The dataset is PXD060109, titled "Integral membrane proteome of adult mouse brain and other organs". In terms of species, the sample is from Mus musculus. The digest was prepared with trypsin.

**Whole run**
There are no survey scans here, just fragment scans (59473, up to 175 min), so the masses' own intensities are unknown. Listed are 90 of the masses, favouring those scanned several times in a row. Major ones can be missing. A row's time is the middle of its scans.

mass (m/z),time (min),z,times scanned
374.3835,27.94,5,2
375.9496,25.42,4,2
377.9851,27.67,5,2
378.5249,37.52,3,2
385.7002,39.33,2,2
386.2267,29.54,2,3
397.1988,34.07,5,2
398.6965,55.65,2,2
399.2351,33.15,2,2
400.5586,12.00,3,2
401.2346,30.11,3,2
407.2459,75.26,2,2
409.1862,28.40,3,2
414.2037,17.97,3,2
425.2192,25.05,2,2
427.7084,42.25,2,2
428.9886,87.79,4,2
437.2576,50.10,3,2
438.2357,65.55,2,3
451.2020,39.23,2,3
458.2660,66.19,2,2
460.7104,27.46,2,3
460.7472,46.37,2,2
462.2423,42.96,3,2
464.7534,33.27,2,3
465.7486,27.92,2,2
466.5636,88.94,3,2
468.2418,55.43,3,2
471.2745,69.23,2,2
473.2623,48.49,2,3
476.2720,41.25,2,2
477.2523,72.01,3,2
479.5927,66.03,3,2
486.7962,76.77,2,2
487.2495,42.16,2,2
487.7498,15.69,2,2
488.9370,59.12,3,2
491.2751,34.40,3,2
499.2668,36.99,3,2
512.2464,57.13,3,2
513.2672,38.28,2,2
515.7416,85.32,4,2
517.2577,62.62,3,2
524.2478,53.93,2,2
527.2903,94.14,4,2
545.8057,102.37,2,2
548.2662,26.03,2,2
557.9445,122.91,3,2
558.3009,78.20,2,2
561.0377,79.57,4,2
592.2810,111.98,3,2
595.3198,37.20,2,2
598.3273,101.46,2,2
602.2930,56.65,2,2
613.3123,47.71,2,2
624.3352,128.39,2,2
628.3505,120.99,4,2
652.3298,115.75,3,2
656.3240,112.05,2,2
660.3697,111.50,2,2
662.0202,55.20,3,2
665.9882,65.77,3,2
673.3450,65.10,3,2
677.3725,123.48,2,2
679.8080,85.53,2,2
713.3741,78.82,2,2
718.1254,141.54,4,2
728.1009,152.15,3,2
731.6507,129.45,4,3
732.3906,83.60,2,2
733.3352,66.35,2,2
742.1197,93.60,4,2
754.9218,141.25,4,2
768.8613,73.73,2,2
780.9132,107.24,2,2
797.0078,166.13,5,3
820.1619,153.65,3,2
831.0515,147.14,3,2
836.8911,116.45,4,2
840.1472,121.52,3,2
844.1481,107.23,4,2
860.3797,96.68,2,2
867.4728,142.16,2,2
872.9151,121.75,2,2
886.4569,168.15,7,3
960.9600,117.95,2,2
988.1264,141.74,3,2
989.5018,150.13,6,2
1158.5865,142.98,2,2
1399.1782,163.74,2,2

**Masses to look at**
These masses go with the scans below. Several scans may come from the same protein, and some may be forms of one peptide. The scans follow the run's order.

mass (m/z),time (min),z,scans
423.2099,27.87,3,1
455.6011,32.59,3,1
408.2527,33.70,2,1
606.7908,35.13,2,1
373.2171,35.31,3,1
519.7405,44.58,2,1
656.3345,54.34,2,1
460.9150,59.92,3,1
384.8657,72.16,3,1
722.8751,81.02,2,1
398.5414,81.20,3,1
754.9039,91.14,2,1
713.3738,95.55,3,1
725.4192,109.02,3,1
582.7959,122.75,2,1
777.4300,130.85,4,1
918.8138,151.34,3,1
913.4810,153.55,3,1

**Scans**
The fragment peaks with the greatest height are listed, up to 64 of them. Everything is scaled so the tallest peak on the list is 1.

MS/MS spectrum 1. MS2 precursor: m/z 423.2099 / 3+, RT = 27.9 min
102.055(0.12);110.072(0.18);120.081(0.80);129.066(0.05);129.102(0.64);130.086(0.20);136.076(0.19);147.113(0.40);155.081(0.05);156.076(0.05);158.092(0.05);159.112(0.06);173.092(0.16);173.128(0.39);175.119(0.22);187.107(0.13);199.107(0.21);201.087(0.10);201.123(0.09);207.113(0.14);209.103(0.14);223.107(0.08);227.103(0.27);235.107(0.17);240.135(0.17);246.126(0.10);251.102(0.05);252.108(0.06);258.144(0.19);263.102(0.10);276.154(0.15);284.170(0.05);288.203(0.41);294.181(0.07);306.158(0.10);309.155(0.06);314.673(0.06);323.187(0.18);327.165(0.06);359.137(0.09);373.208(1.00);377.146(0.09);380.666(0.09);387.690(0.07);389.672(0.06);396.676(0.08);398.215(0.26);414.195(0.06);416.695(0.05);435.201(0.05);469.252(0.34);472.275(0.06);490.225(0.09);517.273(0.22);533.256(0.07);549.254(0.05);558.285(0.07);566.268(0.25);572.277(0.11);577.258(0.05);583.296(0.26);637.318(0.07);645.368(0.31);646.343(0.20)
Matches:
- EKSYSNSVPEK	confident, 99%
From: Sodium-coupled monocarboxylate transporter 2 (Slc5a12, Q49B93)
Labelled peaks:
102.055(0.12) a1;110.072(0.18) none;120.081(0.80) none;129.066(0.05) none;129.102(0.64) y1-H2O;130.086(0.20) y1-NH3;136.076(0.19) imm. Y;147.113(0.40) y1;155.081(0.05) none;156.076(0.05) none;158.092(0.05) none;159.112(0.06) none;173.092(0.16) b3 2+;173.128(0.39) none;175.119(0.22) none;187.107(0.13) y3 2+;199.107(0.21) none;201.087(0.10) none;201.123(0.09) none;207.113(0.14) none;209.103(0.14) none;223.107(0.08) none;227.103(0.27) none;235.107(0.17) none;240.135(0.17) b2-H2O;246.126(0.10) none;251.102(0.05) none;252.108(0.06) none;258.144(0.19) b2;263.102(0.10) none;276.154(0.15) y2;284.170(0.05) none;288.203(0.41) none;294.181(0.07) none;306.158(0.10) none;309.155(0.06) none;314.673(0.06) none;323.187(0.18) none;327.165(0.06) b3-H2O;359.137(0.09) none;373.208(1.00) y3;377.146(0.09) none;380.666(0.09) none;387.690(0.07) none;389.672(0.06) b7-H2O 2+;396.676(0.08) none;398.215(0.26) none;414.195(0.06) none;416.695(0.05) none;435.201(0.05) none;469.252(0.34) none;472.275(0.06) y4;490.225(0.09) b4-H2O;517.273(0.22) none;533.256(0.07) none;549.254(0.05) none;558.285(0.07) none;566.268(0.25) none;572.277(0.11) none;577.258(0.05) b5-H2O;583.296(0.26) none;637.318(0.07) none;645.368(0.31) none;646.343(0.20) none

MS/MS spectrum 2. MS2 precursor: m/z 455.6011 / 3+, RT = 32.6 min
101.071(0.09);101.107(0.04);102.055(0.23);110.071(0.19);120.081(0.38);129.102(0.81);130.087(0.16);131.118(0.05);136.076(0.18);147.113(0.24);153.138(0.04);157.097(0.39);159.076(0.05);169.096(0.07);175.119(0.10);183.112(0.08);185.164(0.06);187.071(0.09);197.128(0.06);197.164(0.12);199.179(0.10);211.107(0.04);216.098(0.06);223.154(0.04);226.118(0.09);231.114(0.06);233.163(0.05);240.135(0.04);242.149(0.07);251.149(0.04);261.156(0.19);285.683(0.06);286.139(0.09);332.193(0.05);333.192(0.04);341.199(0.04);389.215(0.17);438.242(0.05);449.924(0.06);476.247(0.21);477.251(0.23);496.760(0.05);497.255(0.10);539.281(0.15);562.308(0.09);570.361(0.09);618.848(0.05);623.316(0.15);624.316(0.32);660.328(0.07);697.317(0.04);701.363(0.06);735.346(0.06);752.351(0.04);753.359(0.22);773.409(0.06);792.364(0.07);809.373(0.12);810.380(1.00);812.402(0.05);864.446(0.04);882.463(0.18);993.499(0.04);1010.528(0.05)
Matches:
- KIIQSAK[Carbamidomethyl]TGSFK	likely, 75%
From: ATP synthase F(0) complex subunit g, mitochondrial (Atp5mg, Q9CPQ8), if the peptide is right
Labelled peaks:
101.071(0.09) imm. Q;101.107(0.04) a1;102.055(0.23) none;110.071(0.19) none;120.081(0.38) imm. F;129.102(0.81) y1-H2O;130.087(0.16) y1-NH3;131.118(0.05) none;136.076(0.18) none;147.113(0.24) y1;153.138(0.04) none;157.097(0.39) none;159.076(0.05) none;169.096(0.07) none;175.119(0.10) none;183.112(0.08) none;185.164(0.06) none;187.071(0.09) none;197.128(0.06) none;197.164(0.12) none;199.179(0.10) none;211.107(0.04) y4-NH3 2+;216.098(0.06) none;223.154(0.04) none;226.118(0.09) none;231.114(0.06) none;233.163(0.05) b4-H2O 2+;240.135(0.04) none;242.149(0.07) none;251.149(0.04) none;261.156(0.19) none;285.683(0.06) b5 2+;286.139(0.09) none;332.193(0.05) none;333.192(0.04) none;341.199(0.04) none;389.215(0.17) y7-H2O 2+;438.242(0.05) none;449.924(0.06) p-NH3 3+;476.247(0.21) none;477.251(0.23) none;496.760(0.05) y9-H2O 2+;497.255(0.10) y9-NH3 2+;539.281(0.15) y5;562.308(0.09) y10 2+;570.361(0.09) b5;618.848(0.05) y11 2+;623.316(0.15) none;624.316(0.32) none;660.328(0.07) none;697.317(0.04) none;701.363(0.06) none;735.346(0.06) none;752.351(0.04) none;753.359(0.22) none;773.409(0.06) none;792.364(0.07) none;809.373(0.12) none;810.380(1.00) none;812.402(0.05) none;864.446(0.04) y8-H2O;882.463(0.18) y8;993.499(0.04) y9-NH3;1010.528(0.05) y9

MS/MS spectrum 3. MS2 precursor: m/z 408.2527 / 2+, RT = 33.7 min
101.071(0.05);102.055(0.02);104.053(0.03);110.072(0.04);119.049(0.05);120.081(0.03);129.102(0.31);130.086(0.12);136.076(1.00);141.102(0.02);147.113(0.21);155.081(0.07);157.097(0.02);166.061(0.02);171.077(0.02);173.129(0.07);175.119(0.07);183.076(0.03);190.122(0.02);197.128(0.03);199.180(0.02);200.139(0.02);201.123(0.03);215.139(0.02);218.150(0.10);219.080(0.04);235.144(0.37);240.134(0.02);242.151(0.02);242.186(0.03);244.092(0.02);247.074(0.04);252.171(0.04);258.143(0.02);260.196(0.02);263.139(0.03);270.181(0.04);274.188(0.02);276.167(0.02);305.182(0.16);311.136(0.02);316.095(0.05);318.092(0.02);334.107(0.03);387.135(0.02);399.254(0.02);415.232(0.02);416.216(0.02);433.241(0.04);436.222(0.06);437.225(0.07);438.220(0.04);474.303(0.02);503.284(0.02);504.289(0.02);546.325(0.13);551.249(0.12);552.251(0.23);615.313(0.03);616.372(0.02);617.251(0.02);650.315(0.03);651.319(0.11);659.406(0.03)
Matches:
- [Formyl]-KIIQSAK	possible, 60%
- K[Formyl]IIQSAK	unlikely, 25%
Positional isomers that this scan does not fully resolve.
From: ATP synthase F(0) complex subunit g, mitochondrial (Atp5mg, Q9CPQ8)
Labelled peaks under the best match:
101.071(0.05) imm. Q;102.055(0.02) none;104.053(0.03) none;110.072(0.04) none;119.049(0.05) none;120.081(0.03) none;129.102(0.31) a1;130.086(0.12) y1-NH3;136.076(1.00) none;141.102(0.02) none;147.113(0.21) y1;155.081(0.07) none;157.097(0.02) b1;166.061(0.02) none;171.077(0.02) none;173.129(0.07) none;175.119(0.07) none;183.076(0.03) none;190.122(0.02) none;197.128(0.03) none;199.180(0.02) none;200.139(0.02) y2-H2O;201.123(0.03) y2-NH3;215.139(0.02) none;218.150(0.10) y2;219.080(0.04) none;235.144(0.37) none;240.134(0.02) none;242.151(0.02) none;242.186(0.03) a2;244.092(0.02) none;247.074(0.04) none;252.171(0.04) b2-H2O;258.143(0.02) none;260.196(0.02) none;263.139(0.03) none;270.181(0.04) b2;274.188(0.02) none;276.167(0.02) none;305.182(0.16) y3;311.136(0.02) none;316.095(0.05) none;318.092(0.02) none;334.107(0.03) none;387.135(0.02) none;399.254(0.02) none;415.232(0.02) y4-H2O;416.216(0.02) y4-NH3;433.241(0.04) y4;436.222(0.06) none;437.225(0.07) none;438.220(0.04) none;474.303(0.02) none;503.284(0.02) none;504.289(0.02) none;546.325(0.13) y5;551.249(0.12) none;552.251(0.23) none;615.313(0.03) none;616.372(0.02) none;617.251(0.02) none;650.315(0.03) none;651.319(0.11) none;659.406(0.03) y6

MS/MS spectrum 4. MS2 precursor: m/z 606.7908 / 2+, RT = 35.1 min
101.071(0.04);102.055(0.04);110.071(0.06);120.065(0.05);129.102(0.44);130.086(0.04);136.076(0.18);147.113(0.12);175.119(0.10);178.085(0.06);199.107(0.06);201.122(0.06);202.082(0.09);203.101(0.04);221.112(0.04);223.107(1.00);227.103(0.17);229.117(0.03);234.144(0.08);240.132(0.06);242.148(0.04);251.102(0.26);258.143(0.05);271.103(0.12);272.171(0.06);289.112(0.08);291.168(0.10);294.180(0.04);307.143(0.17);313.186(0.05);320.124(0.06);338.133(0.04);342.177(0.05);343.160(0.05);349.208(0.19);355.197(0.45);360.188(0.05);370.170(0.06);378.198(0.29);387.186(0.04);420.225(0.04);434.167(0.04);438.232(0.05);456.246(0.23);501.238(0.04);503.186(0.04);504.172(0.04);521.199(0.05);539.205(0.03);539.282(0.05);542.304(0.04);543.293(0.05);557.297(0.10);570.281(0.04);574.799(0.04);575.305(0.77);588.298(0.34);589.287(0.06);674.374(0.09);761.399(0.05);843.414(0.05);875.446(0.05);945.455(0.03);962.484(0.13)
Matches:
- SYSNSVPEKTT	confident, 99%
From: Sodium-coupled monocarboxylate transporter 2 (Slc5a12, Q49B93)
Labelled peaks:
101.071(0.04) none;102.055(0.04) y1-H2O;110.071(0.06) none;120.065(0.05) y1;129.102(0.44) none;130.086(0.04) none;136.076(0.18) imm. Y;147.113(0.12) none;175.119(0.10) none;178.085(0.06) none;199.107(0.06) int(PE-CO);201.122(0.06) none;202.082(0.09) int(SN);203.101(0.04) y2-H2O;221.112(0.04) y2;223.107(1.00) a2;227.103(0.17) int(PE);229.117(0.03) none;234.144(0.08) none;240.132(0.06) int(EK-H2O);242.148(0.04) none;251.102(0.26) b2;258.143(0.05) int(EK);271.103(0.12) int(SNS-H2O);272.171(0.06) none;289.112(0.08) int(SNS);291.168(0.10) none;294.180(0.04) none;307.143(0.17) none;313.186(0.05) none;320.124(0.06) b3-H2O;338.133(0.04) b3;342.177(0.05) none;343.160(0.05) none;349.208(0.19) y3;355.197(0.45) int(PEK);360.188(0.05) none;370.170(0.06) none;378.198(0.29) none;387.186(0.04) none;420.225(0.04) none;434.167(0.04) b4-H2O;438.232(0.05) y8 2+;456.246(0.23) int(PEKT);501.238(0.04) none;503.186(0.04) none;504.172(0.04) none;521.199(0.05) b5-H2O;539.205(0.03) b5;539.282(0.05) none;542.304(0.04) none;543.293(0.05) none;557.297(0.10) y5-H2O;570.281(0.04) none;574.799(0.04) none;575.305(0.77) y5;588.298(0.34) none;589.287(0.06) none;674.374(0.09) y6;761.399(0.05) y7;843.414(0.05) none;875.446(0.05) y8;945.455(0.03) y9-NH3;962.484(0.13) y9

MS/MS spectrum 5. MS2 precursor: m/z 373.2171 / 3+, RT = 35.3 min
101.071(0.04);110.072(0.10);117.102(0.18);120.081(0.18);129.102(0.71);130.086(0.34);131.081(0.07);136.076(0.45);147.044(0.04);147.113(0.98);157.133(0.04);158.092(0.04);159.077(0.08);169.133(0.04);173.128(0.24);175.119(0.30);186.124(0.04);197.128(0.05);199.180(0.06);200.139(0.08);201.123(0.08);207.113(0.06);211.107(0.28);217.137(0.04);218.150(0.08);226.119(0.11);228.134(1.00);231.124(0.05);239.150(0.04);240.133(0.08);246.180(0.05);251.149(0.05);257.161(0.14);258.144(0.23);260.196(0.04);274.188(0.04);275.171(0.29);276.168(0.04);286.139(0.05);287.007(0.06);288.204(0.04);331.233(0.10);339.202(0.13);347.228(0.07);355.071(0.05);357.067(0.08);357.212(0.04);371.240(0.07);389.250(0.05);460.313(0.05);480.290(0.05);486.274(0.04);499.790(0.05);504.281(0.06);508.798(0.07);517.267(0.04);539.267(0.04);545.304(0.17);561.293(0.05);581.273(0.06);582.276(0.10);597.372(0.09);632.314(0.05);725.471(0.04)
Matches:
- TGSFKHLTVK	confident, 99%
From: ATP synthase F(0) complex subunit g, mitochondrial (Atp5mg, Q9CPQ8)
Labelled peaks:
101.071(0.04) none;110.072(0.10) imm. H;117.102(0.18) none;120.081(0.18) imm. F;129.102(0.71) y1-H2O;130.086(0.34) y1-NH3;131.081(0.07) a2;136.076(0.45) none;147.044(0.04) none;147.113(0.98) y1;157.133(0.04) none;158.092(0.04) none;159.077(0.08) b2;169.133(0.04) none;173.128(0.24) none;175.119(0.30) none;186.124(0.04) none;197.128(0.05) none;199.180(0.06) none;200.139(0.08) none;201.123(0.08) none;207.113(0.06) none;211.107(0.28) none;217.137(0.04) none;218.150(0.08) none;226.119(0.11) none;228.134(1.00) none;231.124(0.05) none;239.150(0.04) none;240.133(0.08) none;246.180(0.05) y2;251.149(0.05) none;257.161(0.14) none;258.144(0.23) none;260.196(0.04) none;274.188(0.04) none;275.171(0.29) none;276.168(0.04) none;286.139(0.05) none;287.007(0.06) none;288.204(0.04) none;331.233(0.10) none;339.202(0.13) none;347.228(0.07) y3;355.071(0.05) none;357.067(0.08) none;357.212(0.04) none;371.240(0.07) none;389.250(0.05) none;460.313(0.05) y4;480.290(0.05) y8 2+;486.274(0.04) b9 2+;499.790(0.05) y9-H2O 2+;504.281(0.06) none;508.798(0.07) y9 2+;517.267(0.04) none;539.267(0.04) none;545.304(0.17) none;561.293(0.05) none;581.273(0.06) none;582.276(0.10) none;597.372(0.09) y5;632.314(0.05) none;725.471(0.04) y6

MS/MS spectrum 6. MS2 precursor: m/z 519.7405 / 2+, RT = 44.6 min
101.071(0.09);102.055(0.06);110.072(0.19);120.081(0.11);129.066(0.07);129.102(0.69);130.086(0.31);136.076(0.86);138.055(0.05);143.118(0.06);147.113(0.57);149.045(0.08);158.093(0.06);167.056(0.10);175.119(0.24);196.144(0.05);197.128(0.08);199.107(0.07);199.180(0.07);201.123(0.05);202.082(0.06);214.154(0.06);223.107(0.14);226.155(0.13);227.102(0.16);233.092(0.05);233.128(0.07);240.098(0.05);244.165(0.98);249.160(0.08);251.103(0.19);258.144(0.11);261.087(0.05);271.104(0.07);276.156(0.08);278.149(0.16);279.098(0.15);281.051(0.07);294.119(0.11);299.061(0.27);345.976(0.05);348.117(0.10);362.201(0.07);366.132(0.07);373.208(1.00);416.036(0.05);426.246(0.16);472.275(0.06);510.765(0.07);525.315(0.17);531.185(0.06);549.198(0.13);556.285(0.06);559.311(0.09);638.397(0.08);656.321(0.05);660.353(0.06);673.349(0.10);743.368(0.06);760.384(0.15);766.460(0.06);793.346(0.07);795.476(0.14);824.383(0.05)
Compared with scan 1, the neutral mass is about 229.14 Da lighter. Recurring here: that scan's y1, y2, y3 and y4.
Matches:
- [Formyl]-SYSNSVPEK	probable, 85%
From: Sodium-coupled monocarboxylate transporter 2 (Slc5a12, Q49B93)
Labelled peaks:
101.071(0.09) none;102.055(0.06) imm. E;110.072(0.19) none;120.081(0.11) none;129.066(0.07) none;129.102(0.69) y1-H2O;130.086(0.31) y1-NH3;136.076(0.86) imm. Y;138.055(0.05) none;143.118(0.06) none;147.113(0.57) y1;149.045(0.08) none;158.093(0.06) none;167.056(0.10) none;175.119(0.24) none;196.144(0.05) none;197.128(0.08) int(VP);199.107(0.07) int(PE-CO);199.180(0.07) none;201.123(0.05) none;202.082(0.06) int(SN);214.154(0.06) none;223.107(0.14) none;226.155(0.13) none;227.102(0.16) int(PE);233.092(0.05) none;233.128(0.07) none;240.098(0.05) none;244.165(0.98) none;249.160(0.08) none;251.103(0.19) a2;258.144(0.11) y2-H2O;261.087(0.05) b2-H2O;271.104(0.07) none;276.156(0.08) y2;278.149(0.16) none;279.098(0.15) b2;281.051(0.07) none;294.119(0.11) none;299.061(0.27) none;345.976(0.05) none;348.117(0.10) b3-H2O;362.201(0.07) none;366.132(0.07) b3;373.208(1.00) y3;416.036(0.05) none;426.246(0.16) none;472.275(0.06) y4;510.765(0.07) none;525.315(0.17) none;531.185(0.06) none;549.198(0.13) b5-H2O;556.285(0.06) none;559.311(0.09) y5;638.397(0.08) none;656.321(0.05) y6-NH3;660.353(0.06) none;673.349(0.10) y6;743.368(0.06) y7-NH3;760.384(0.15) y7;766.460(0.06) none;793.346(0.07) none;795.476(0.14) none;824.383(0.05) none

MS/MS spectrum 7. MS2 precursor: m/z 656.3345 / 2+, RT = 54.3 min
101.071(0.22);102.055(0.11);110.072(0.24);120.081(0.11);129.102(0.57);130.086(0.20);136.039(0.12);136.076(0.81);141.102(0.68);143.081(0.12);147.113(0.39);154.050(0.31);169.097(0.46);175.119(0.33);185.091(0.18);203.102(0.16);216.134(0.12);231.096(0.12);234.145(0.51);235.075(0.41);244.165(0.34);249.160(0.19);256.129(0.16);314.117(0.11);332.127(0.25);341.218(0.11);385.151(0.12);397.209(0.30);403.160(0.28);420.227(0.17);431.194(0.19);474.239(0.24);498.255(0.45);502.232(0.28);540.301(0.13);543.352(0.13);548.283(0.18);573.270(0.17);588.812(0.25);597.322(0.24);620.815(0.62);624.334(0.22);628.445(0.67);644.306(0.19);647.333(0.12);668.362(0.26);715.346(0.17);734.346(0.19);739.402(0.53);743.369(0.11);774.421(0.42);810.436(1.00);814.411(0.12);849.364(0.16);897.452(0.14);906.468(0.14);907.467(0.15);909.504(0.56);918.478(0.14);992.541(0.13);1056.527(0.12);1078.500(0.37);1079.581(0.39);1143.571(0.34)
Matches:
- APSM[Oxidation]VAAAVTYSK	confident, 99%
From: ATP synthase F(0) complex subunit g, mitochondrial (Atp5mg, Q9CPQ8)
Labelled peaks:
101.071(0.22) none;102.055(0.11) none;110.072(0.24) none;120.081(0.11) none;129.102(0.57) y1-H2O;130.086(0.20) y1-NH3;136.039(0.12) none;136.076(0.81) imm. Y;141.102(0.68) a2;143.081(0.12) int(AA);147.113(0.39) y1;154.050(0.31) none;169.097(0.46) b2;175.119(0.33) none;185.091(0.18) int(PS);203.102(0.16) none;216.134(0.12) y2-H2O;231.096(0.12) none;234.145(0.51) y2;235.075(0.41) int(SM[Oxidation]);244.165(0.34) none;249.160(0.19) none;256.129(0.16) b3;314.117(0.11) int(PSM[Oxidation]-H2O);332.127(0.25) int(PSM[Oxidation]);341.218(0.11) none;385.151(0.12) b4-H2O;397.209(0.30) y3;403.160(0.28) b4;420.227(0.17) none;431.194(0.19) int(PSM[Oxidation]V);474.239(0.24) a5;498.255(0.45) y4;502.232(0.28) b5;540.301(0.13) none;543.352(0.13) none;548.283(0.18) none;573.270(0.17) b6;588.812(0.25) y12-CH4SO 2+;597.322(0.24) y5;620.815(0.62) y12 2+;624.334(0.22) p-CH4SO 2+;628.445(0.67) none;644.306(0.19) b7;647.333(0.12) p-H2O 2+;668.362(0.26) y6;715.346(0.17) b8;734.346(0.19) none;739.402(0.53) y7;743.369(0.11) none;774.421(0.42) none;810.436(1.00) y8;814.411(0.12) b9;849.364(0.16) none;897.452(0.14) b10-H2O;906.468(0.14) none;907.467(0.15) none;909.504(0.56) y9;918.478(0.14) none;992.541(0.13) y10-CH4SO;1056.527(0.12) none;1078.500(0.37) none;1079.581(0.39) none;1143.571(0.34) y11

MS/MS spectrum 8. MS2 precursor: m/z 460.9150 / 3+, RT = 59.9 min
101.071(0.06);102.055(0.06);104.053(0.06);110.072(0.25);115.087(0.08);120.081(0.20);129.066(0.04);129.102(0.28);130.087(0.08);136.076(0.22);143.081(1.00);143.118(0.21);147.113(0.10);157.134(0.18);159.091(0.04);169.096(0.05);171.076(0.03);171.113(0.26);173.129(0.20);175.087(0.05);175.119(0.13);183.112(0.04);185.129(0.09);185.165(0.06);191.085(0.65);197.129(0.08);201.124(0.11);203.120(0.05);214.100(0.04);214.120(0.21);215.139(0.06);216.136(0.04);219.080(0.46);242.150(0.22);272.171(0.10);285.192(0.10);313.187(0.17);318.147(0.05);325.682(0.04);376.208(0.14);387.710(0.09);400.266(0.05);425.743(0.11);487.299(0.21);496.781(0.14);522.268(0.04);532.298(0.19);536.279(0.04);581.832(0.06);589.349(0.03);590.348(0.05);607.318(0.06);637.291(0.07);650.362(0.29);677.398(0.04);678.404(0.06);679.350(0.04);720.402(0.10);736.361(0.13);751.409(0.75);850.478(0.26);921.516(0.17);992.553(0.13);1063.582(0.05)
Matches:
- SMVAAAVTYSKPR	confident, 99%
From: ATP synthase F(0) complex subunit g, mitochondrial (Atp5mg, Q9CPQ8)
Labelled peaks:
101.071(0.06) none;102.055(0.06) none;104.053(0.06) imm. M;110.072(0.25) none;115.087(0.08) int(AA-CO);120.081(0.20) none;129.066(0.04) none;129.102(0.28) none;130.087(0.08) none;136.076(0.22) imm. Y;143.081(1.00) int(AA);143.118(0.21) int(VA-CO);147.113(0.10) none;157.134(0.18) none;159.091(0.04) none;169.096(0.05) none;171.076(0.03) none;171.113(0.26) int(VA);173.129(0.20) int(VT-CO);175.087(0.05) none;175.119(0.13) y1;183.112(0.04) int(VT-H2O);185.129(0.09) none;185.165(0.06) none;191.085(0.65) a2;197.129(0.08) none;201.124(0.11) int(VT);203.120(0.05) none;214.100(0.04) none;214.120(0.21) int(AAA);215.139(0.06) none;216.136(0.04) int(SK);219.080(0.46) b2;242.150(0.22) int(VAA);272.171(0.10) y2;285.192(0.10) none;313.187(0.17) int(SKP);318.147(0.05) b3;325.682(0.04) y5 2+;376.208(0.14) y6 2+;387.710(0.09) none;400.266(0.05) y3;425.743(0.11) y7 2+;487.299(0.21) y4;496.781(0.14) y9 2+;522.268(0.04) none;532.298(0.19) y10 2+;536.279(0.04) none;581.832(0.06) y11 2+;589.349(0.03) none;590.348(0.05) none;607.318(0.06) none;637.291(0.07) none;650.362(0.29) y5;677.398(0.04) none;678.404(0.06) none;679.350(0.04) none;720.402(0.10) none;736.361(0.13) none;751.409(0.75) y6;850.478(0.26) y7;921.516(0.17) y8;992.553(0.13) y9;1063.582(0.05) y10

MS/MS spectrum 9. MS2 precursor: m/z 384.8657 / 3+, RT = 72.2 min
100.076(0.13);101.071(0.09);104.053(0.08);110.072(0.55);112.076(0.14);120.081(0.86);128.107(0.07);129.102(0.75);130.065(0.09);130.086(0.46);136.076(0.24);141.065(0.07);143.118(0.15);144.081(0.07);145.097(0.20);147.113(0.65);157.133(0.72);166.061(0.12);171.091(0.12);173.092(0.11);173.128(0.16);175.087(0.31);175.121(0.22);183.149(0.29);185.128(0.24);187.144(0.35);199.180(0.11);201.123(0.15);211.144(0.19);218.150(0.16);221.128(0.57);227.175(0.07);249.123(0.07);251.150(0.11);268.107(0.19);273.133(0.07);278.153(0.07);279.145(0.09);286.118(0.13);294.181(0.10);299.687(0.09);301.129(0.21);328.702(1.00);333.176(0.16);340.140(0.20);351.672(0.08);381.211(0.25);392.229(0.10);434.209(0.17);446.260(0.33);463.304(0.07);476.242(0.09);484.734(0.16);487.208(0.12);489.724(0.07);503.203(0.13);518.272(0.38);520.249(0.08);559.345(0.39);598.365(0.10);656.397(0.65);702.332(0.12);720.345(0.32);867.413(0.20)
Matches:
- LATFW[Oxidation]HYAK	likely, 75%
From: ATP synthase F(0) complex subunit g, mitochondrial (Atp5mg, Q9CPQ8), if the peptide is right
Labelled peaks:
100.076(0.13) none;101.071(0.09) none;104.053(0.08) none;110.072(0.55) imm. H;112.076(0.14) none;120.081(0.86) imm. F;128.107(0.07) none;129.102(0.75) y1-H2O;130.065(0.09) none;130.086(0.46) y1-NH3;136.076(0.24) imm. Y;141.065(0.07) none;143.118(0.15) none;144.081(0.07) none;145.097(0.20) none;147.113(0.65) y1;157.133(0.72) a2;166.061(0.12) none;171.091(0.12) none;173.092(0.11) none;173.128(0.16) none;175.087(0.31) none;175.121(0.22) none;183.149(0.29) none;185.128(0.24) b2;187.144(0.35) none;199.180(0.11) none;201.123(0.15) y2-NH3;211.144(0.19) none;218.150(0.16) y2;221.128(0.57) none;227.175(0.07) none;249.123(0.07) none;251.150(0.11) none;268.107(0.19) none;273.133(0.07) none;278.153(0.07) none;279.145(0.09) none;286.118(0.13) none;294.181(0.10) none;299.687(0.09) none;301.129(0.21) none;328.702(1.00) none;333.176(0.16) none;340.140(0.20) none;351.672(0.08) none;381.211(0.25) y3;392.229(0.10) none;434.209(0.17) y6 2+;446.260(0.33) none;463.304(0.07) none;476.242(0.09) none;484.734(0.16) y7 2+;487.208(0.12) int(FW[Oxidation]H);489.724(0.07) none;503.203(0.13) int(W[Oxidation]HY);518.272(0.38) y4;520.249(0.08) y8 2+;559.345(0.39) none;598.365(0.10) none;656.397(0.65) none;702.332(0.12) none;720.345(0.32) y5;867.413(0.20) y6

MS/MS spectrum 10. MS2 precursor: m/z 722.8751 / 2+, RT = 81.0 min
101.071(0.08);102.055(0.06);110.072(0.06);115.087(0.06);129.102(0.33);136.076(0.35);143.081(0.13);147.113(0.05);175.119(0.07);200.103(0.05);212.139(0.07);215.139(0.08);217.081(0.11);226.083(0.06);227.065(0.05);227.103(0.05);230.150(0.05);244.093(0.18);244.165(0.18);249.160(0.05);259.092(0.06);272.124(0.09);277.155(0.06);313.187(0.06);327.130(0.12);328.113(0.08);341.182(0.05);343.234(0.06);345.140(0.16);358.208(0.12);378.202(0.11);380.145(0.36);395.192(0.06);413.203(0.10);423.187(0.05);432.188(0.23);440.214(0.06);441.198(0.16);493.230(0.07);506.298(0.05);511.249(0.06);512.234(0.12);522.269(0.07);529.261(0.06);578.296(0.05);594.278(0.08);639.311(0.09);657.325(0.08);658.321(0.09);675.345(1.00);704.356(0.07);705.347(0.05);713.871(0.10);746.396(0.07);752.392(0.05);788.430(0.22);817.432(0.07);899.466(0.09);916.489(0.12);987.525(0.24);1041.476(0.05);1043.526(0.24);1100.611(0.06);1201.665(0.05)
Matches:
- QDTLAQIPGYNPK	confident, 99%
From: Sodium-coupled monocarboxylate transporter 2 (Slc5a12, Q49B93)
Labelled peaks:
101.071(0.08) a1;102.055(0.06) none;110.072(0.06) none;115.087(0.06) none;129.102(0.33) y1-H2O;136.076(0.35) imm. Y;143.081(0.13) none;147.113(0.05) y1;175.119(0.07) none;200.103(0.05) int(AQ);212.139(0.07) none;215.139(0.08) int(TL);217.081(0.11) int(DT);226.083(0.06) b2-H2O;227.065(0.05) b2-NH3;227.103(0.05) none;230.150(0.05) none;244.093(0.18) b2;244.165(0.18) y2;249.160(0.05) none;259.092(0.06) none;272.124(0.09) none;277.155(0.06) none;313.187(0.06) int(LAQ);327.130(0.12) b3-H2O;328.113(0.08) b3-NH3;341.182(0.05) y3-NH3;343.234(0.06) none;345.140(0.16) b3;358.208(0.12) y3;378.202(0.11) none;380.145(0.36) none;395.192(0.06) none;413.203(0.10) none;423.187(0.05) none;432.188(0.23) int(PGYN);440.214(0.06) b4-H2O;441.198(0.16) b4-NH3;493.230(0.07) none;506.298(0.05) none;511.249(0.06) b5-H2O;512.234(0.12) b5-NH3;522.269(0.07) none;529.261(0.06) b5;578.296(0.05) y5;594.278(0.08) none;639.311(0.09) b6-H2O;657.325(0.08) b6;658.321(0.09) y6-NH3;675.345(1.00) y6;704.356(0.07) none;705.347(0.05) none;713.871(0.10) p-H2O 2+;746.396(0.07) none;752.392(0.05) b7-H2O;788.430(0.22) y7;817.432(0.07) none;899.466(0.09) y8-NH3;916.489(0.12) y8;987.525(0.24) y9;1041.476(0.05) none;1043.526(0.24) none;1100.611(0.06) y10;1201.665(0.05) y11

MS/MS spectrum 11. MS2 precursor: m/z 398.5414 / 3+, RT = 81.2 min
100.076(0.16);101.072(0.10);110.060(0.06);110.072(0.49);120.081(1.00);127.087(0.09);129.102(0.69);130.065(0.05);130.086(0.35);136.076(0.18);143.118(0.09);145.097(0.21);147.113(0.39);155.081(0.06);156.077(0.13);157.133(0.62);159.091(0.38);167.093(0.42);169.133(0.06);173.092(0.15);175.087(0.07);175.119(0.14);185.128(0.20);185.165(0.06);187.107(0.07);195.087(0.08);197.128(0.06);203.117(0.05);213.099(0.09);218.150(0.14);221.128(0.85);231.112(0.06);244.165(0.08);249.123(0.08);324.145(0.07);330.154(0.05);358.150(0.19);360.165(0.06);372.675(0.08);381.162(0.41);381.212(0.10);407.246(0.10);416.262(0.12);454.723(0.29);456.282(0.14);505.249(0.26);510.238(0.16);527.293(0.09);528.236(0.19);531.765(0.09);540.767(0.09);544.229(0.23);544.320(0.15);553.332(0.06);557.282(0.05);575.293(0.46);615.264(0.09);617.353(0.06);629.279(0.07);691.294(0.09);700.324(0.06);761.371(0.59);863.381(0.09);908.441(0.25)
Matches:
- LATFWH[Carbamidomethyl]YAK	probable, 90%
From: ATP synthase F(0) complex subunit g, mitochondrial (Atp5mg, Q9CPQ8)
Labelled peaks:
100.076(0.16) none;101.072(0.10) none;110.060(0.06) none;110.072(0.49) imm. H;120.081(1.00) imm. F;127.087(0.09) none;129.102(0.69) y1-H2O;130.065(0.05) none;130.086(0.35) y1-NH3;136.076(0.18) imm. Y;143.118(0.09) none;145.097(0.21) int(AT-CO);147.113(0.39) y1;155.081(0.06) int(AT-H2O);156.077(0.13) none;157.133(0.62) a2;159.091(0.38) imm. W;167.093(0.42) none;169.133(0.06) none;173.092(0.15) int(AT);175.087(0.07) none;175.119(0.14) none;185.128(0.20) b2;185.165(0.06) none;187.107(0.07) none;195.087(0.08) none;197.128(0.06) none;203.117(0.05) none;213.099(0.09) none;218.150(0.14) y2;221.128(0.85) int(TF-CO);231.112(0.06) int(TF-H2O);244.165(0.08) none;249.123(0.08) int(TF);324.145(0.07) none;330.154(0.05) int(H[Carbamidomethyl]Y-CO);358.150(0.19) int(H[Carbamidomethyl]Y);360.165(0.06) none;372.675(0.08) y5-NH3 2+;381.162(0.41) none;381.212(0.10) y3;407.246(0.10) none;416.262(0.12) none;454.723(0.29) y6 2+;456.282(0.14) none;505.249(0.26) y7 2+;510.238(0.16) none;527.293(0.09) none;528.236(0.19) int(FWH[Carbamidomethyl]);531.765(0.09) y8-H2O 2+;540.767(0.09) y8 2+;544.229(0.23) int(WH[Carbamidomethyl]Y);544.320(0.15) none;553.332(0.06) none;557.282(0.05) y4-H2O;575.293(0.46) y4;615.264(0.09) int(WH[Carbamidomethyl]YA);617.353(0.06) none;629.279(0.07) int(TFWH[Carbamidomethyl]);691.294(0.09) int(FWH[Carbamidomethyl]Y);700.324(0.06) none;761.371(0.59) y5;863.381(0.09) none;908.441(0.25) y6

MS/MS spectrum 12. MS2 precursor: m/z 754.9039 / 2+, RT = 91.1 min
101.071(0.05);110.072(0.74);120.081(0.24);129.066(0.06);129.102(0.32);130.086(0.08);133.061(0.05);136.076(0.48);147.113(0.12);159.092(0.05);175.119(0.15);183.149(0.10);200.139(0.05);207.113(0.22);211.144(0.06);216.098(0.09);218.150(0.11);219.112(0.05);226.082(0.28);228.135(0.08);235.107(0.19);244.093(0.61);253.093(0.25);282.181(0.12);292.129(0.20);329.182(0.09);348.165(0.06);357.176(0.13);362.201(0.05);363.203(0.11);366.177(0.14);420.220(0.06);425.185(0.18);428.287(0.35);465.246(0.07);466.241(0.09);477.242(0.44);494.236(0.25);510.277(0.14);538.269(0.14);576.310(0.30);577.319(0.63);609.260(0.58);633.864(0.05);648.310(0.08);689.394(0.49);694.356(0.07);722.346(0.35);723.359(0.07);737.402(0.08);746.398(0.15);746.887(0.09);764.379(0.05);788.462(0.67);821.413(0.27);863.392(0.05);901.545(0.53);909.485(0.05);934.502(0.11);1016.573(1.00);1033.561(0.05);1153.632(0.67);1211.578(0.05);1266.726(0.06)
Matches: no reliable match

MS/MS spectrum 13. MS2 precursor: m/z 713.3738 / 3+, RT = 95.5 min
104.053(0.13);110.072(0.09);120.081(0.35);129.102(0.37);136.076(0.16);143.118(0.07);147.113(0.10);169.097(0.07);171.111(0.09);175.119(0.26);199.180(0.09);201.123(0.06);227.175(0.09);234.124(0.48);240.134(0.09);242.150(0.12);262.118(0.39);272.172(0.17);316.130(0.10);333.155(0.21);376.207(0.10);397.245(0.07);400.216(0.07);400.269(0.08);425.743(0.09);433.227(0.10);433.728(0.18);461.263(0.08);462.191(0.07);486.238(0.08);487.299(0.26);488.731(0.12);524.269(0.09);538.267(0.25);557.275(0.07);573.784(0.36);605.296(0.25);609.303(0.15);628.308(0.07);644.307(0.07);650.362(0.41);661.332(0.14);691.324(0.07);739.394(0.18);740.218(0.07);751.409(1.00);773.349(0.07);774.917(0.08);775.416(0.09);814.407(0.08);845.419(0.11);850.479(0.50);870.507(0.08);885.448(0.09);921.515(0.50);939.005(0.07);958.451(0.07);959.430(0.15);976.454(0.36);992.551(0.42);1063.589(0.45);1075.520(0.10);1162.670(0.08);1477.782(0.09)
Compared with scan 8, this peptide measures about 757.38 Da heavier. Recurring here: scan 8's y5, y6, y6 2+, y7, y7 2+, y8, y9 and y10. Shifted by that mass: that scan's b2 to 976.454 (b9 here), b3 to 1075.520 (b10 here).
Matches:
- NFAEKAPSMVAAAVTYSKPR	confident, 99%
From: ATP synthase F(0) complex subunit g, mitochondrial (Atp5mg, Q9CPQ8)
Labelled peaks:
104.053(0.13) imm. M;110.072(0.09) none;120.081(0.35) imm. F;129.102(0.37) none;136.076(0.16) imm. Y;143.118(0.07) int(VA-CO);147.113(0.10) none;169.097(0.07) int(AP);171.111(0.09) int(VA);175.119(0.26) y1;199.180(0.09) none;201.123(0.06) int(VT);227.175(0.09) none;234.124(0.48) a2;240.134(0.09) none;242.150(0.12) int(VAA);262.118(0.39) b2;272.172(0.17) y2;316.130(0.10) b3-NH3;333.155(0.21) b3;376.207(0.10) y6 2+;397.245(0.07) none;400.216(0.07) int(AEKA);400.269(0.08) y3;425.743(0.09) y7 2+;433.227(0.10) none;433.728(0.18) none;461.263(0.08) y8 2+;462.191(0.07) none;486.238(0.08) int(PSMVA);487.299(0.26) y4;488.731(0.12) b9 2+;524.269(0.09) none;538.267(0.25) b10 2+;557.275(0.07) int(PSMVAA);573.784(0.36) b11 2+;605.296(0.25) none;609.303(0.15) b12 2+;628.308(0.07) none;644.307(0.07) b6-NH3;650.362(0.41) y5;661.332(0.14) b6;691.324(0.07) none;739.394(0.18) y14 2+;740.218(0.07) none;751.409(1.00) y6;773.349(0.07) none;774.917(0.08) y15 2+;775.416(0.09) y15 2+ isotope;814.407(0.08) none;845.419(0.11) b8;850.479(0.50) y7;870.507(0.08) none;885.448(0.09) none;921.515(0.50) y8;939.005(0.07) y18 2+;958.451(0.07) b9-H2O;959.430(0.15) b9-NH3;976.454(0.36) b9;992.551(0.42) y9;1063.589(0.45) y10;1075.520(0.10) b10;1162.670(0.08) none;1477.782(0.09) y14

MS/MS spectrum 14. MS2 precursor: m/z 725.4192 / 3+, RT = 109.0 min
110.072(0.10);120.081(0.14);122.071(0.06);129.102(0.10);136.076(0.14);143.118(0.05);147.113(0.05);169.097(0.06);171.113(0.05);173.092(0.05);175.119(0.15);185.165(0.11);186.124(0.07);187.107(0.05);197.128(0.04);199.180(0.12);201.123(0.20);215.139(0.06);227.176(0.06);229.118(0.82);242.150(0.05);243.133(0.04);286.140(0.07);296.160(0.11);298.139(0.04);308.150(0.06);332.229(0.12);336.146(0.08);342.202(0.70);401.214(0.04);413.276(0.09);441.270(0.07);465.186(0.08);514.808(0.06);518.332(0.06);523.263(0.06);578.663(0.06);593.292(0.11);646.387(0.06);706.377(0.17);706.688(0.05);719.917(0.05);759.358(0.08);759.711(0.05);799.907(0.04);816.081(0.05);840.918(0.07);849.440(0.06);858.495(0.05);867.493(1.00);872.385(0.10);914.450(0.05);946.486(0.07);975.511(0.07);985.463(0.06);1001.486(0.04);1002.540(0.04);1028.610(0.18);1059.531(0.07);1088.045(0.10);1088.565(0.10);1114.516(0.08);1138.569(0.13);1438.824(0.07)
Matches:
- VELVPPTPAEIPTAIQSVK[Carbamidomethyl]K	possible, 40%
From: ATP synthase F(0) complex subunit g, mitochondrial (Atp5mg, Q9CPQ8), if the peptide is right
Labelled peaks:
110.072(0.10) none;120.081(0.14) none;122.071(0.06) none;129.102(0.10) y1-H2O;136.076(0.14) none;143.118(0.05) none;147.113(0.05) y1;169.097(0.06) int(PA);171.113(0.05) none;173.092(0.05) int(TA);175.119(0.15) none;185.165(0.11) none;186.124(0.07) none;187.107(0.05) int(SV);197.128(0.04) int(VP);199.180(0.12) none;201.123(0.20) a2;215.139(0.06) int(EL-CO);227.176(0.06) none;229.118(0.82) b2;242.150(0.05) int(IQ);243.133(0.04) int(EL);286.140(0.07) none;296.160(0.11) int(PPT);298.139(0.04) int(PAE);308.150(0.06) none;332.229(0.12) y2;336.146(0.08) none;342.202(0.70) b3;401.214(0.04) none;413.276(0.09) a4;441.270(0.07) b4;465.186(0.08) none;514.808(0.06) y9 2+;518.332(0.06) y4;523.263(0.06) none;578.663(0.06) none;593.292(0.11) int(PPTPAE);646.387(0.06) y5;706.377(0.17) none;706.688(0.05) none;719.917(0.05) y13 2+;759.358(0.08) none;759.711(0.05) none;799.907(0.04) none;816.081(0.05) none;840.918(0.07) none;849.440(0.06) none;858.495(0.05) y16-H2O 2+;867.493(1.00) y16 2+;872.385(0.10) none;914.450(0.05) none;946.486(0.07) none;975.511(0.07) none;985.463(0.06) none;1001.486(0.04) none;1002.540(0.04) none;1028.610(0.18) y9;1059.531(0.07) none;1088.045(0.10) none;1088.565(0.10) none;1114.516(0.08) none;1138.569(0.13) none;1438.824(0.07) y13

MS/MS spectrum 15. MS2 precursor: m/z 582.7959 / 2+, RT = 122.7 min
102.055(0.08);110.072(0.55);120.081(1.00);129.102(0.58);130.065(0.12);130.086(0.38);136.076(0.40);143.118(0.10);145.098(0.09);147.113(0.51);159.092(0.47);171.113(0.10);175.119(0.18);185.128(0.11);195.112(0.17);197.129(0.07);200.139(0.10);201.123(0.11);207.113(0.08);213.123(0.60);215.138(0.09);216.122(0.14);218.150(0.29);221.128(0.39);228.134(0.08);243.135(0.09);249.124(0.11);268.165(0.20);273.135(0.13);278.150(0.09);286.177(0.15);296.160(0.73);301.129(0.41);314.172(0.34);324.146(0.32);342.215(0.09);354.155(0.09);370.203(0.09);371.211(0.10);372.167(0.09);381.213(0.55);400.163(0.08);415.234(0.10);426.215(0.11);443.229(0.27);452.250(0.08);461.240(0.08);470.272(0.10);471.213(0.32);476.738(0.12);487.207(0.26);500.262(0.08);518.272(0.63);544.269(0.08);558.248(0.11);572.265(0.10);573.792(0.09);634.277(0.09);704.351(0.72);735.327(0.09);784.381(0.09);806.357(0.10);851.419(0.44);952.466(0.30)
Compared with scan 11, the neutral mass is about 29.03 Da lighter. Recurring here: that scan's y1, y2 and y3.
Matches:
- [Formyl]-LATFWHYAK	probable, 90%
From: ATP synthase F(0) complex subunit g, mitochondrial (Atp5mg, Q9CPQ8)
Labelled peaks:
102.055(0.08) none;110.072(0.55) imm. H;120.081(1.00) imm. F;129.102(0.58) y1-H2O;130.065(0.12) none;130.086(0.38) y1-NH3;136.076(0.40) imm. Y;143.118(0.10) none;145.098(0.09) none;147.113(0.51) y1;159.092(0.47) imm. W;171.113(0.10) none;175.119(0.18) none;185.128(0.11) a2;195.112(0.17) b2-H2O;197.129(0.07) none;200.139(0.10) y2-H2O;201.123(0.11) y2-NH3;207.113(0.08) none;213.123(0.60) b2;215.138(0.09) none;216.122(0.14) none;218.150(0.29) y2;221.128(0.39) int(TF-CO);228.134(0.08) none;243.135(0.09) none;249.124(0.11) int(TF);268.165(0.20) none;273.135(0.13) int(HY-CO);278.150(0.09) none;286.177(0.15) a3;296.160(0.73) b3-H2O;301.129(0.41) int(HY);314.172(0.34) b3;324.146(0.32) int(WH);342.215(0.09) none;354.155(0.09) none;370.203(0.09) none;371.211(0.10) none;372.167(0.09) int(HYA);381.213(0.55) y3;400.163(0.08) none;415.234(0.10) none;426.215(0.11) y6 2+;443.229(0.27) b4-H2O;452.250(0.08) none;461.240(0.08) b4;470.272(0.10) none;471.213(0.32) int(FWH);476.738(0.12) y7 2+;487.207(0.26) int(WHY);500.262(0.08) y4-H2O;518.272(0.63) y4;544.269(0.08) none;558.248(0.11) int(WHYA);572.265(0.10) int(TFWH);573.792(0.09) p-H2O 2+;634.277(0.09) int(FWHY);704.351(0.72) y5;735.327(0.09) none;784.381(0.09) b6;806.357(0.10) none;851.419(0.44) y6;952.466(0.30) y7

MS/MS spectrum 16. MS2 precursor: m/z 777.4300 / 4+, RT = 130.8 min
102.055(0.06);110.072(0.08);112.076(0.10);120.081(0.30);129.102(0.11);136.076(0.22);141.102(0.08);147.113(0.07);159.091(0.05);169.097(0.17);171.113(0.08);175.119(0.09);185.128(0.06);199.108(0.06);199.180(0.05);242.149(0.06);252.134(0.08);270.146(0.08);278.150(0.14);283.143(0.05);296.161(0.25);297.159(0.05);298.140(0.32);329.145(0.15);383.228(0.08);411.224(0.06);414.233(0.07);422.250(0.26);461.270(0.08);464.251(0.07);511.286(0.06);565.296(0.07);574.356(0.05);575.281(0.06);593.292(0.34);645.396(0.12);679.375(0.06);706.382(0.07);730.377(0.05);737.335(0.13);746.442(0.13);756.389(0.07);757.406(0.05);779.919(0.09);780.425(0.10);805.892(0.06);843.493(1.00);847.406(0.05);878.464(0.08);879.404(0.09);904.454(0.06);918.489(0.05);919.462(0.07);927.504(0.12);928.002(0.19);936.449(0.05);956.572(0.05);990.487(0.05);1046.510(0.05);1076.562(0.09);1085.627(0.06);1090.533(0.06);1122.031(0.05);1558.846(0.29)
Matches:
- LATFWHYAKVELVPPTPAEIPTAIQSVK	confident, 99%
From: ATP synthase F(0) complex subunit g, mitochondrial (Atp5mg, Q9CPQ8)
Labelled peaks:
102.055(0.06) imm. E;110.072(0.08) imm. H;112.076(0.10) none;120.081(0.30) imm. F;129.102(0.11) y1-H2O;136.076(0.22) imm. Y;141.102(0.08) int(PA-CO);147.113(0.07) y1;159.091(0.05) imm. W;169.097(0.17) int(PA);171.113(0.08) int(PT-CO);175.119(0.09) none;185.128(0.06) b2;199.108(0.06) int(PT);199.180(0.05) none;242.149(0.06) int(IQ);252.134(0.08) int(TPA-H2O);270.146(0.08) int(TPA);278.150(0.14) int(PPT-H2O);283.143(0.05) none;296.161(0.25) int(PPT);297.159(0.05) none;298.140(0.32) int(PAE);329.145(0.15) none;383.228(0.08) int(IPTA);411.224(0.06) int(PAEI);414.233(0.07) int(TAIQ);422.250(0.26) y8 2+;461.270(0.08) y4;464.251(0.07) int(PPTPA);511.286(0.06) int(PTAIQ);565.296(0.07) none;574.356(0.05) y5;575.281(0.06) none;593.292(0.34) int(PPTPAE);645.396(0.12) y6;679.375(0.06) none;706.382(0.07) none;730.377(0.05) b12 2+;737.335(0.13) none;746.442(0.13) y7;756.389(0.07) b6;757.406(0.05) none;779.919(0.09) b13 2+;780.425(0.10) b13 2+ isotope;805.892(0.06) none;843.493(1.00) y8;847.406(0.05) none;878.464(0.08) none;879.404(0.09) none;904.454(0.06) none;918.489(0.05) b16-H2O 2+;919.462(0.07) b7;927.504(0.12) b16 2+;928.002(0.19) b16 2+ isotope;936.449(0.05) none;956.572(0.05) y9;990.487(0.05) b8;1046.510(0.05) none;1076.562(0.09) none;1085.627(0.06) y10;1090.533(0.06) none;1122.031(0.05) none;1558.846(0.29) b13

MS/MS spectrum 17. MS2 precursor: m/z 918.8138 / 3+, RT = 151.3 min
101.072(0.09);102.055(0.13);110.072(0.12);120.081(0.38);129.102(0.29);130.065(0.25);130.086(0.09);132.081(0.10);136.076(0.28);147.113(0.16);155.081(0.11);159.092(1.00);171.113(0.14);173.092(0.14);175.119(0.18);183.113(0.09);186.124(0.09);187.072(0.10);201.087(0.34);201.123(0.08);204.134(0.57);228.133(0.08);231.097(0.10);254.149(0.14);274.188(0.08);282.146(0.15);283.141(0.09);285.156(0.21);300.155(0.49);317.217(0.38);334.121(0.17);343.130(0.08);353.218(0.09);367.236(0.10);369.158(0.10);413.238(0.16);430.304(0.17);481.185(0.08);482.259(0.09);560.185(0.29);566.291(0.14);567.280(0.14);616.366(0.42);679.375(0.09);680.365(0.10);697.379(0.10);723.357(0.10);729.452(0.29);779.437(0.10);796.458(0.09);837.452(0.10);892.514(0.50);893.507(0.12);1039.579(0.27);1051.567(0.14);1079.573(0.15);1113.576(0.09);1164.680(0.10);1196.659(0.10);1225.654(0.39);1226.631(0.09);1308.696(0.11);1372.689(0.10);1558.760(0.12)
Matches:
- EAVLNGLVATEVWM[Oxidation]WFYIGEIIGK	confident, 99%
From: ATP synthase F(0) complex subunit g, mitochondrial (Atp5mg, Q9CPQ8)
Labelled peaks:
101.072(0.09) none;102.055(0.13) a1;110.072(0.12) none;120.081(0.38) imm. F;129.102(0.29) y1-H2O;130.065(0.25) none;130.086(0.09) y1-NH3;132.081(0.10) none;136.076(0.28) imm. Y;147.113(0.16) y1;155.081(0.11) none;159.092(1.00) imm. W;171.113(0.14) int(AV);173.092(0.14) a2;175.119(0.18) none;183.113(0.09) none;186.124(0.09) y2-H2O;187.072(0.10) int(GE);201.087(0.34) b2;201.123(0.08) none;204.134(0.57) y2;228.133(0.08) int(LN);231.097(0.10) int(TE);254.149(0.14) none;274.188(0.08) none;282.146(0.15) b3-H2O;283.141(0.09) none;285.156(0.21) int(LNG);300.155(0.49) b3;317.217(0.38) y3;334.121(0.17) int(WM[Oxidation]);343.130(0.08) none;353.218(0.09) none;367.236(0.10) none;369.158(0.10) none;413.238(0.16) b4;430.304(0.17) y4;481.185(0.08) none;482.259(0.09) none;560.185(0.29) none;566.291(0.14) b6-H2O;567.280(0.14) b6-NH3;616.366(0.42) y6;679.375(0.09) b7-H2O;680.365(0.10) b7-NH3;697.379(0.10) b7;723.357(0.10) none;729.452(0.29) y7;779.437(0.10) b8-NH3;796.458(0.09) b8;837.452(0.10) none;892.514(0.50) y8;893.507(0.12) none;1039.579(0.27) y9;1051.567(0.14) none;1079.573(0.15) b11-H2O;1113.576(0.09) none;1164.680(0.10) none;1196.659(0.10) b12;1225.654(0.39) y10;1226.631(0.09) none;1308.696(0.11) y11-CH4SO;1372.689(0.10) y11;1558.760(0.12) y12

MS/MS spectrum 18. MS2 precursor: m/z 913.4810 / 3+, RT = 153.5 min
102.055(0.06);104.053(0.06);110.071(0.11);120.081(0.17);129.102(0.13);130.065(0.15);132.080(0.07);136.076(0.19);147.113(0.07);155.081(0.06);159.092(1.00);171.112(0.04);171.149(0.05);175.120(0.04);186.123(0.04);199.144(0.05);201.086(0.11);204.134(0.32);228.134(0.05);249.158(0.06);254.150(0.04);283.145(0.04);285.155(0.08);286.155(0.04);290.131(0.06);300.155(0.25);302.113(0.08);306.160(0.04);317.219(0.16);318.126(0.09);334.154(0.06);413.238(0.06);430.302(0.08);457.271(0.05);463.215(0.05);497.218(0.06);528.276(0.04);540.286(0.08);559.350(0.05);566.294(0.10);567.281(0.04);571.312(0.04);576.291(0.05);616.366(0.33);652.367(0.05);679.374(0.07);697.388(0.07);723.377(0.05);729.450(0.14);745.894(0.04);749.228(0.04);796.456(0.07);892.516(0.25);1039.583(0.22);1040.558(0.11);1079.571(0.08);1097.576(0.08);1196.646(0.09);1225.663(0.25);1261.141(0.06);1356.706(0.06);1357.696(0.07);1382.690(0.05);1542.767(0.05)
Compared with scan 17, this peptide measures about 16.00 Da lighter. The peaks in common include scan 17's y2, y3, y4, y6, y7, y8, y9 and y10. Shifted by that mass: that scan's y11 to 1356.706, y12 to 1542.767.
Matches:
- EAVLNGLVATEVWMWFYIGEIIGK	confident, 99%
From: ATP synthase F(0) complex subunit g, mitochondrial (Atp5mg, Q9CPQ8)
Labelled peaks:
102.055(0.06) a1;104.053(0.06) imm. M;110.071(0.11) none;120.081(0.17) imm. F;129.102(0.13) y1-H2O;130.065(0.15) none;132.080(0.07) none;136.076(0.19) imm. Y;147.113(0.07) y1;155.081(0.06) none;159.092(1.00) imm. W;171.112(0.04) int(AV);171.149(0.05) none;175.120(0.04) none;186.123(0.04) y2-H2O;199.144(0.05) none;201.086(0.11) b2;204.134(0.32) y2;228.134(0.05) int(LN);249.158(0.06) none;254.150(0.04) none;283.145(0.04) none;285.155(0.08) int(LNG);286.155(0.04) int(VW);290.131(0.06) int(WM-CO);300.155(0.25) b3;302.113(0.08) none;306.160(0.04) int(WF-CO);317.219(0.16) y3;318.126(0.09) int(WM);334.154(0.06) int(WF);413.238(0.06) b4;430.302(0.08) y4;457.271(0.05) none;463.215(0.05) int(YIGE);497.218(0.06) int(WFY);528.276(0.04) none;540.286(0.08) none;559.350(0.05) y5;566.294(0.10) b6-H2O;567.281(0.04) b6-NH3;571.312(0.04) none;576.291(0.05) none;616.366(0.33) y6;652.367(0.05) none;679.374(0.07) b7-H2O;697.388(0.07) b7;723.377(0.05) none;729.450(0.14) y7;745.894(0.04) none;749.228(0.04) none;796.456(0.07) b8;892.516(0.25) y8;1039.583(0.22) y9;1040.558(0.11) none;1079.571(0.08) b11-H2O;1097.576(0.08) b11;1196.646(0.09) b12;1225.663(0.25) y10;1261.141(0.06) none;1356.706(0.06) y11;1357.696(0.07) none;1382.690(0.05) none;1542.767(0.05) y12

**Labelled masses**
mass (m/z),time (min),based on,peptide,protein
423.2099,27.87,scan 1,EKSYSNSVPEK,Slc5a12
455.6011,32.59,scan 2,KIIQSAK[Carbamidomethyl]TGSFK (uncertain),"Atp5mg, if the peptide is right"
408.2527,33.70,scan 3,[Formyl]-KIIQSAK (site uncertain),Atp5mg
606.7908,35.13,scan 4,SYSNSVPEKTT,Slc5a12
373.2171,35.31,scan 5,TGSFKHLTVK,Atp5mg
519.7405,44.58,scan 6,[Formyl]-SYSNSVPEK,Slc5a12
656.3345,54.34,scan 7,APSM[Oxidation]VAAAVTYSK,Atp5mg
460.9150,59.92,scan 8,SMVAAAVTYSKPR,Atp5mg
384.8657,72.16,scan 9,LATFW[Oxidation]HYAK (uncertain),"Atp5mg, if the peptide is right"
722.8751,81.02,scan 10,QDTLAQIPGYNPK,Slc5a12
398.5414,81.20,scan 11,LATFWH[Carbamidomethyl]YAK,Atp5mg
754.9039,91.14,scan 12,unassigned,-
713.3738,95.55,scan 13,NFAEKAPSMVAAAVTYSKPR,Atp5mg
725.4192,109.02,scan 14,VELVPPTPAEIPTAIQSVK[Carbamidomethyl]K (only a guess),"Atp5mg, if the peptide is right"
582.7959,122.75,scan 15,[Formyl]-LATFWHYAK,Atp5mg
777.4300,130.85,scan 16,LATFWHYAKVELVPPTPAEIPTAIQSVK,Atp5mg
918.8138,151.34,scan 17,EAVLNGLVATEVWM[Oxidation]WFYIGEIIGK,Atp5mg
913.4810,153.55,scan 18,EAVLNGLVATEVWMWFYIGEIIGK,Atp5mg

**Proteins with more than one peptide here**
- Scans 1, 4, 6 and 10: 4 peptides of Sodium-coupled monocarboxylate transporter 2 (Slc5a12, Q49B93). These scans cover residues 592-617 of its 619 residues.
- Scans 3, 5, 7, 8, 11, 13, 15, 16, 17 and 18: 8 peptides of ATP synthase F(0) complex subunit g, mitochondrial (Atp5mg, Q9CPQ8). These scans cover residues 7-95 of its 103 residues. Scans 2, 9 and 14 may belong here too.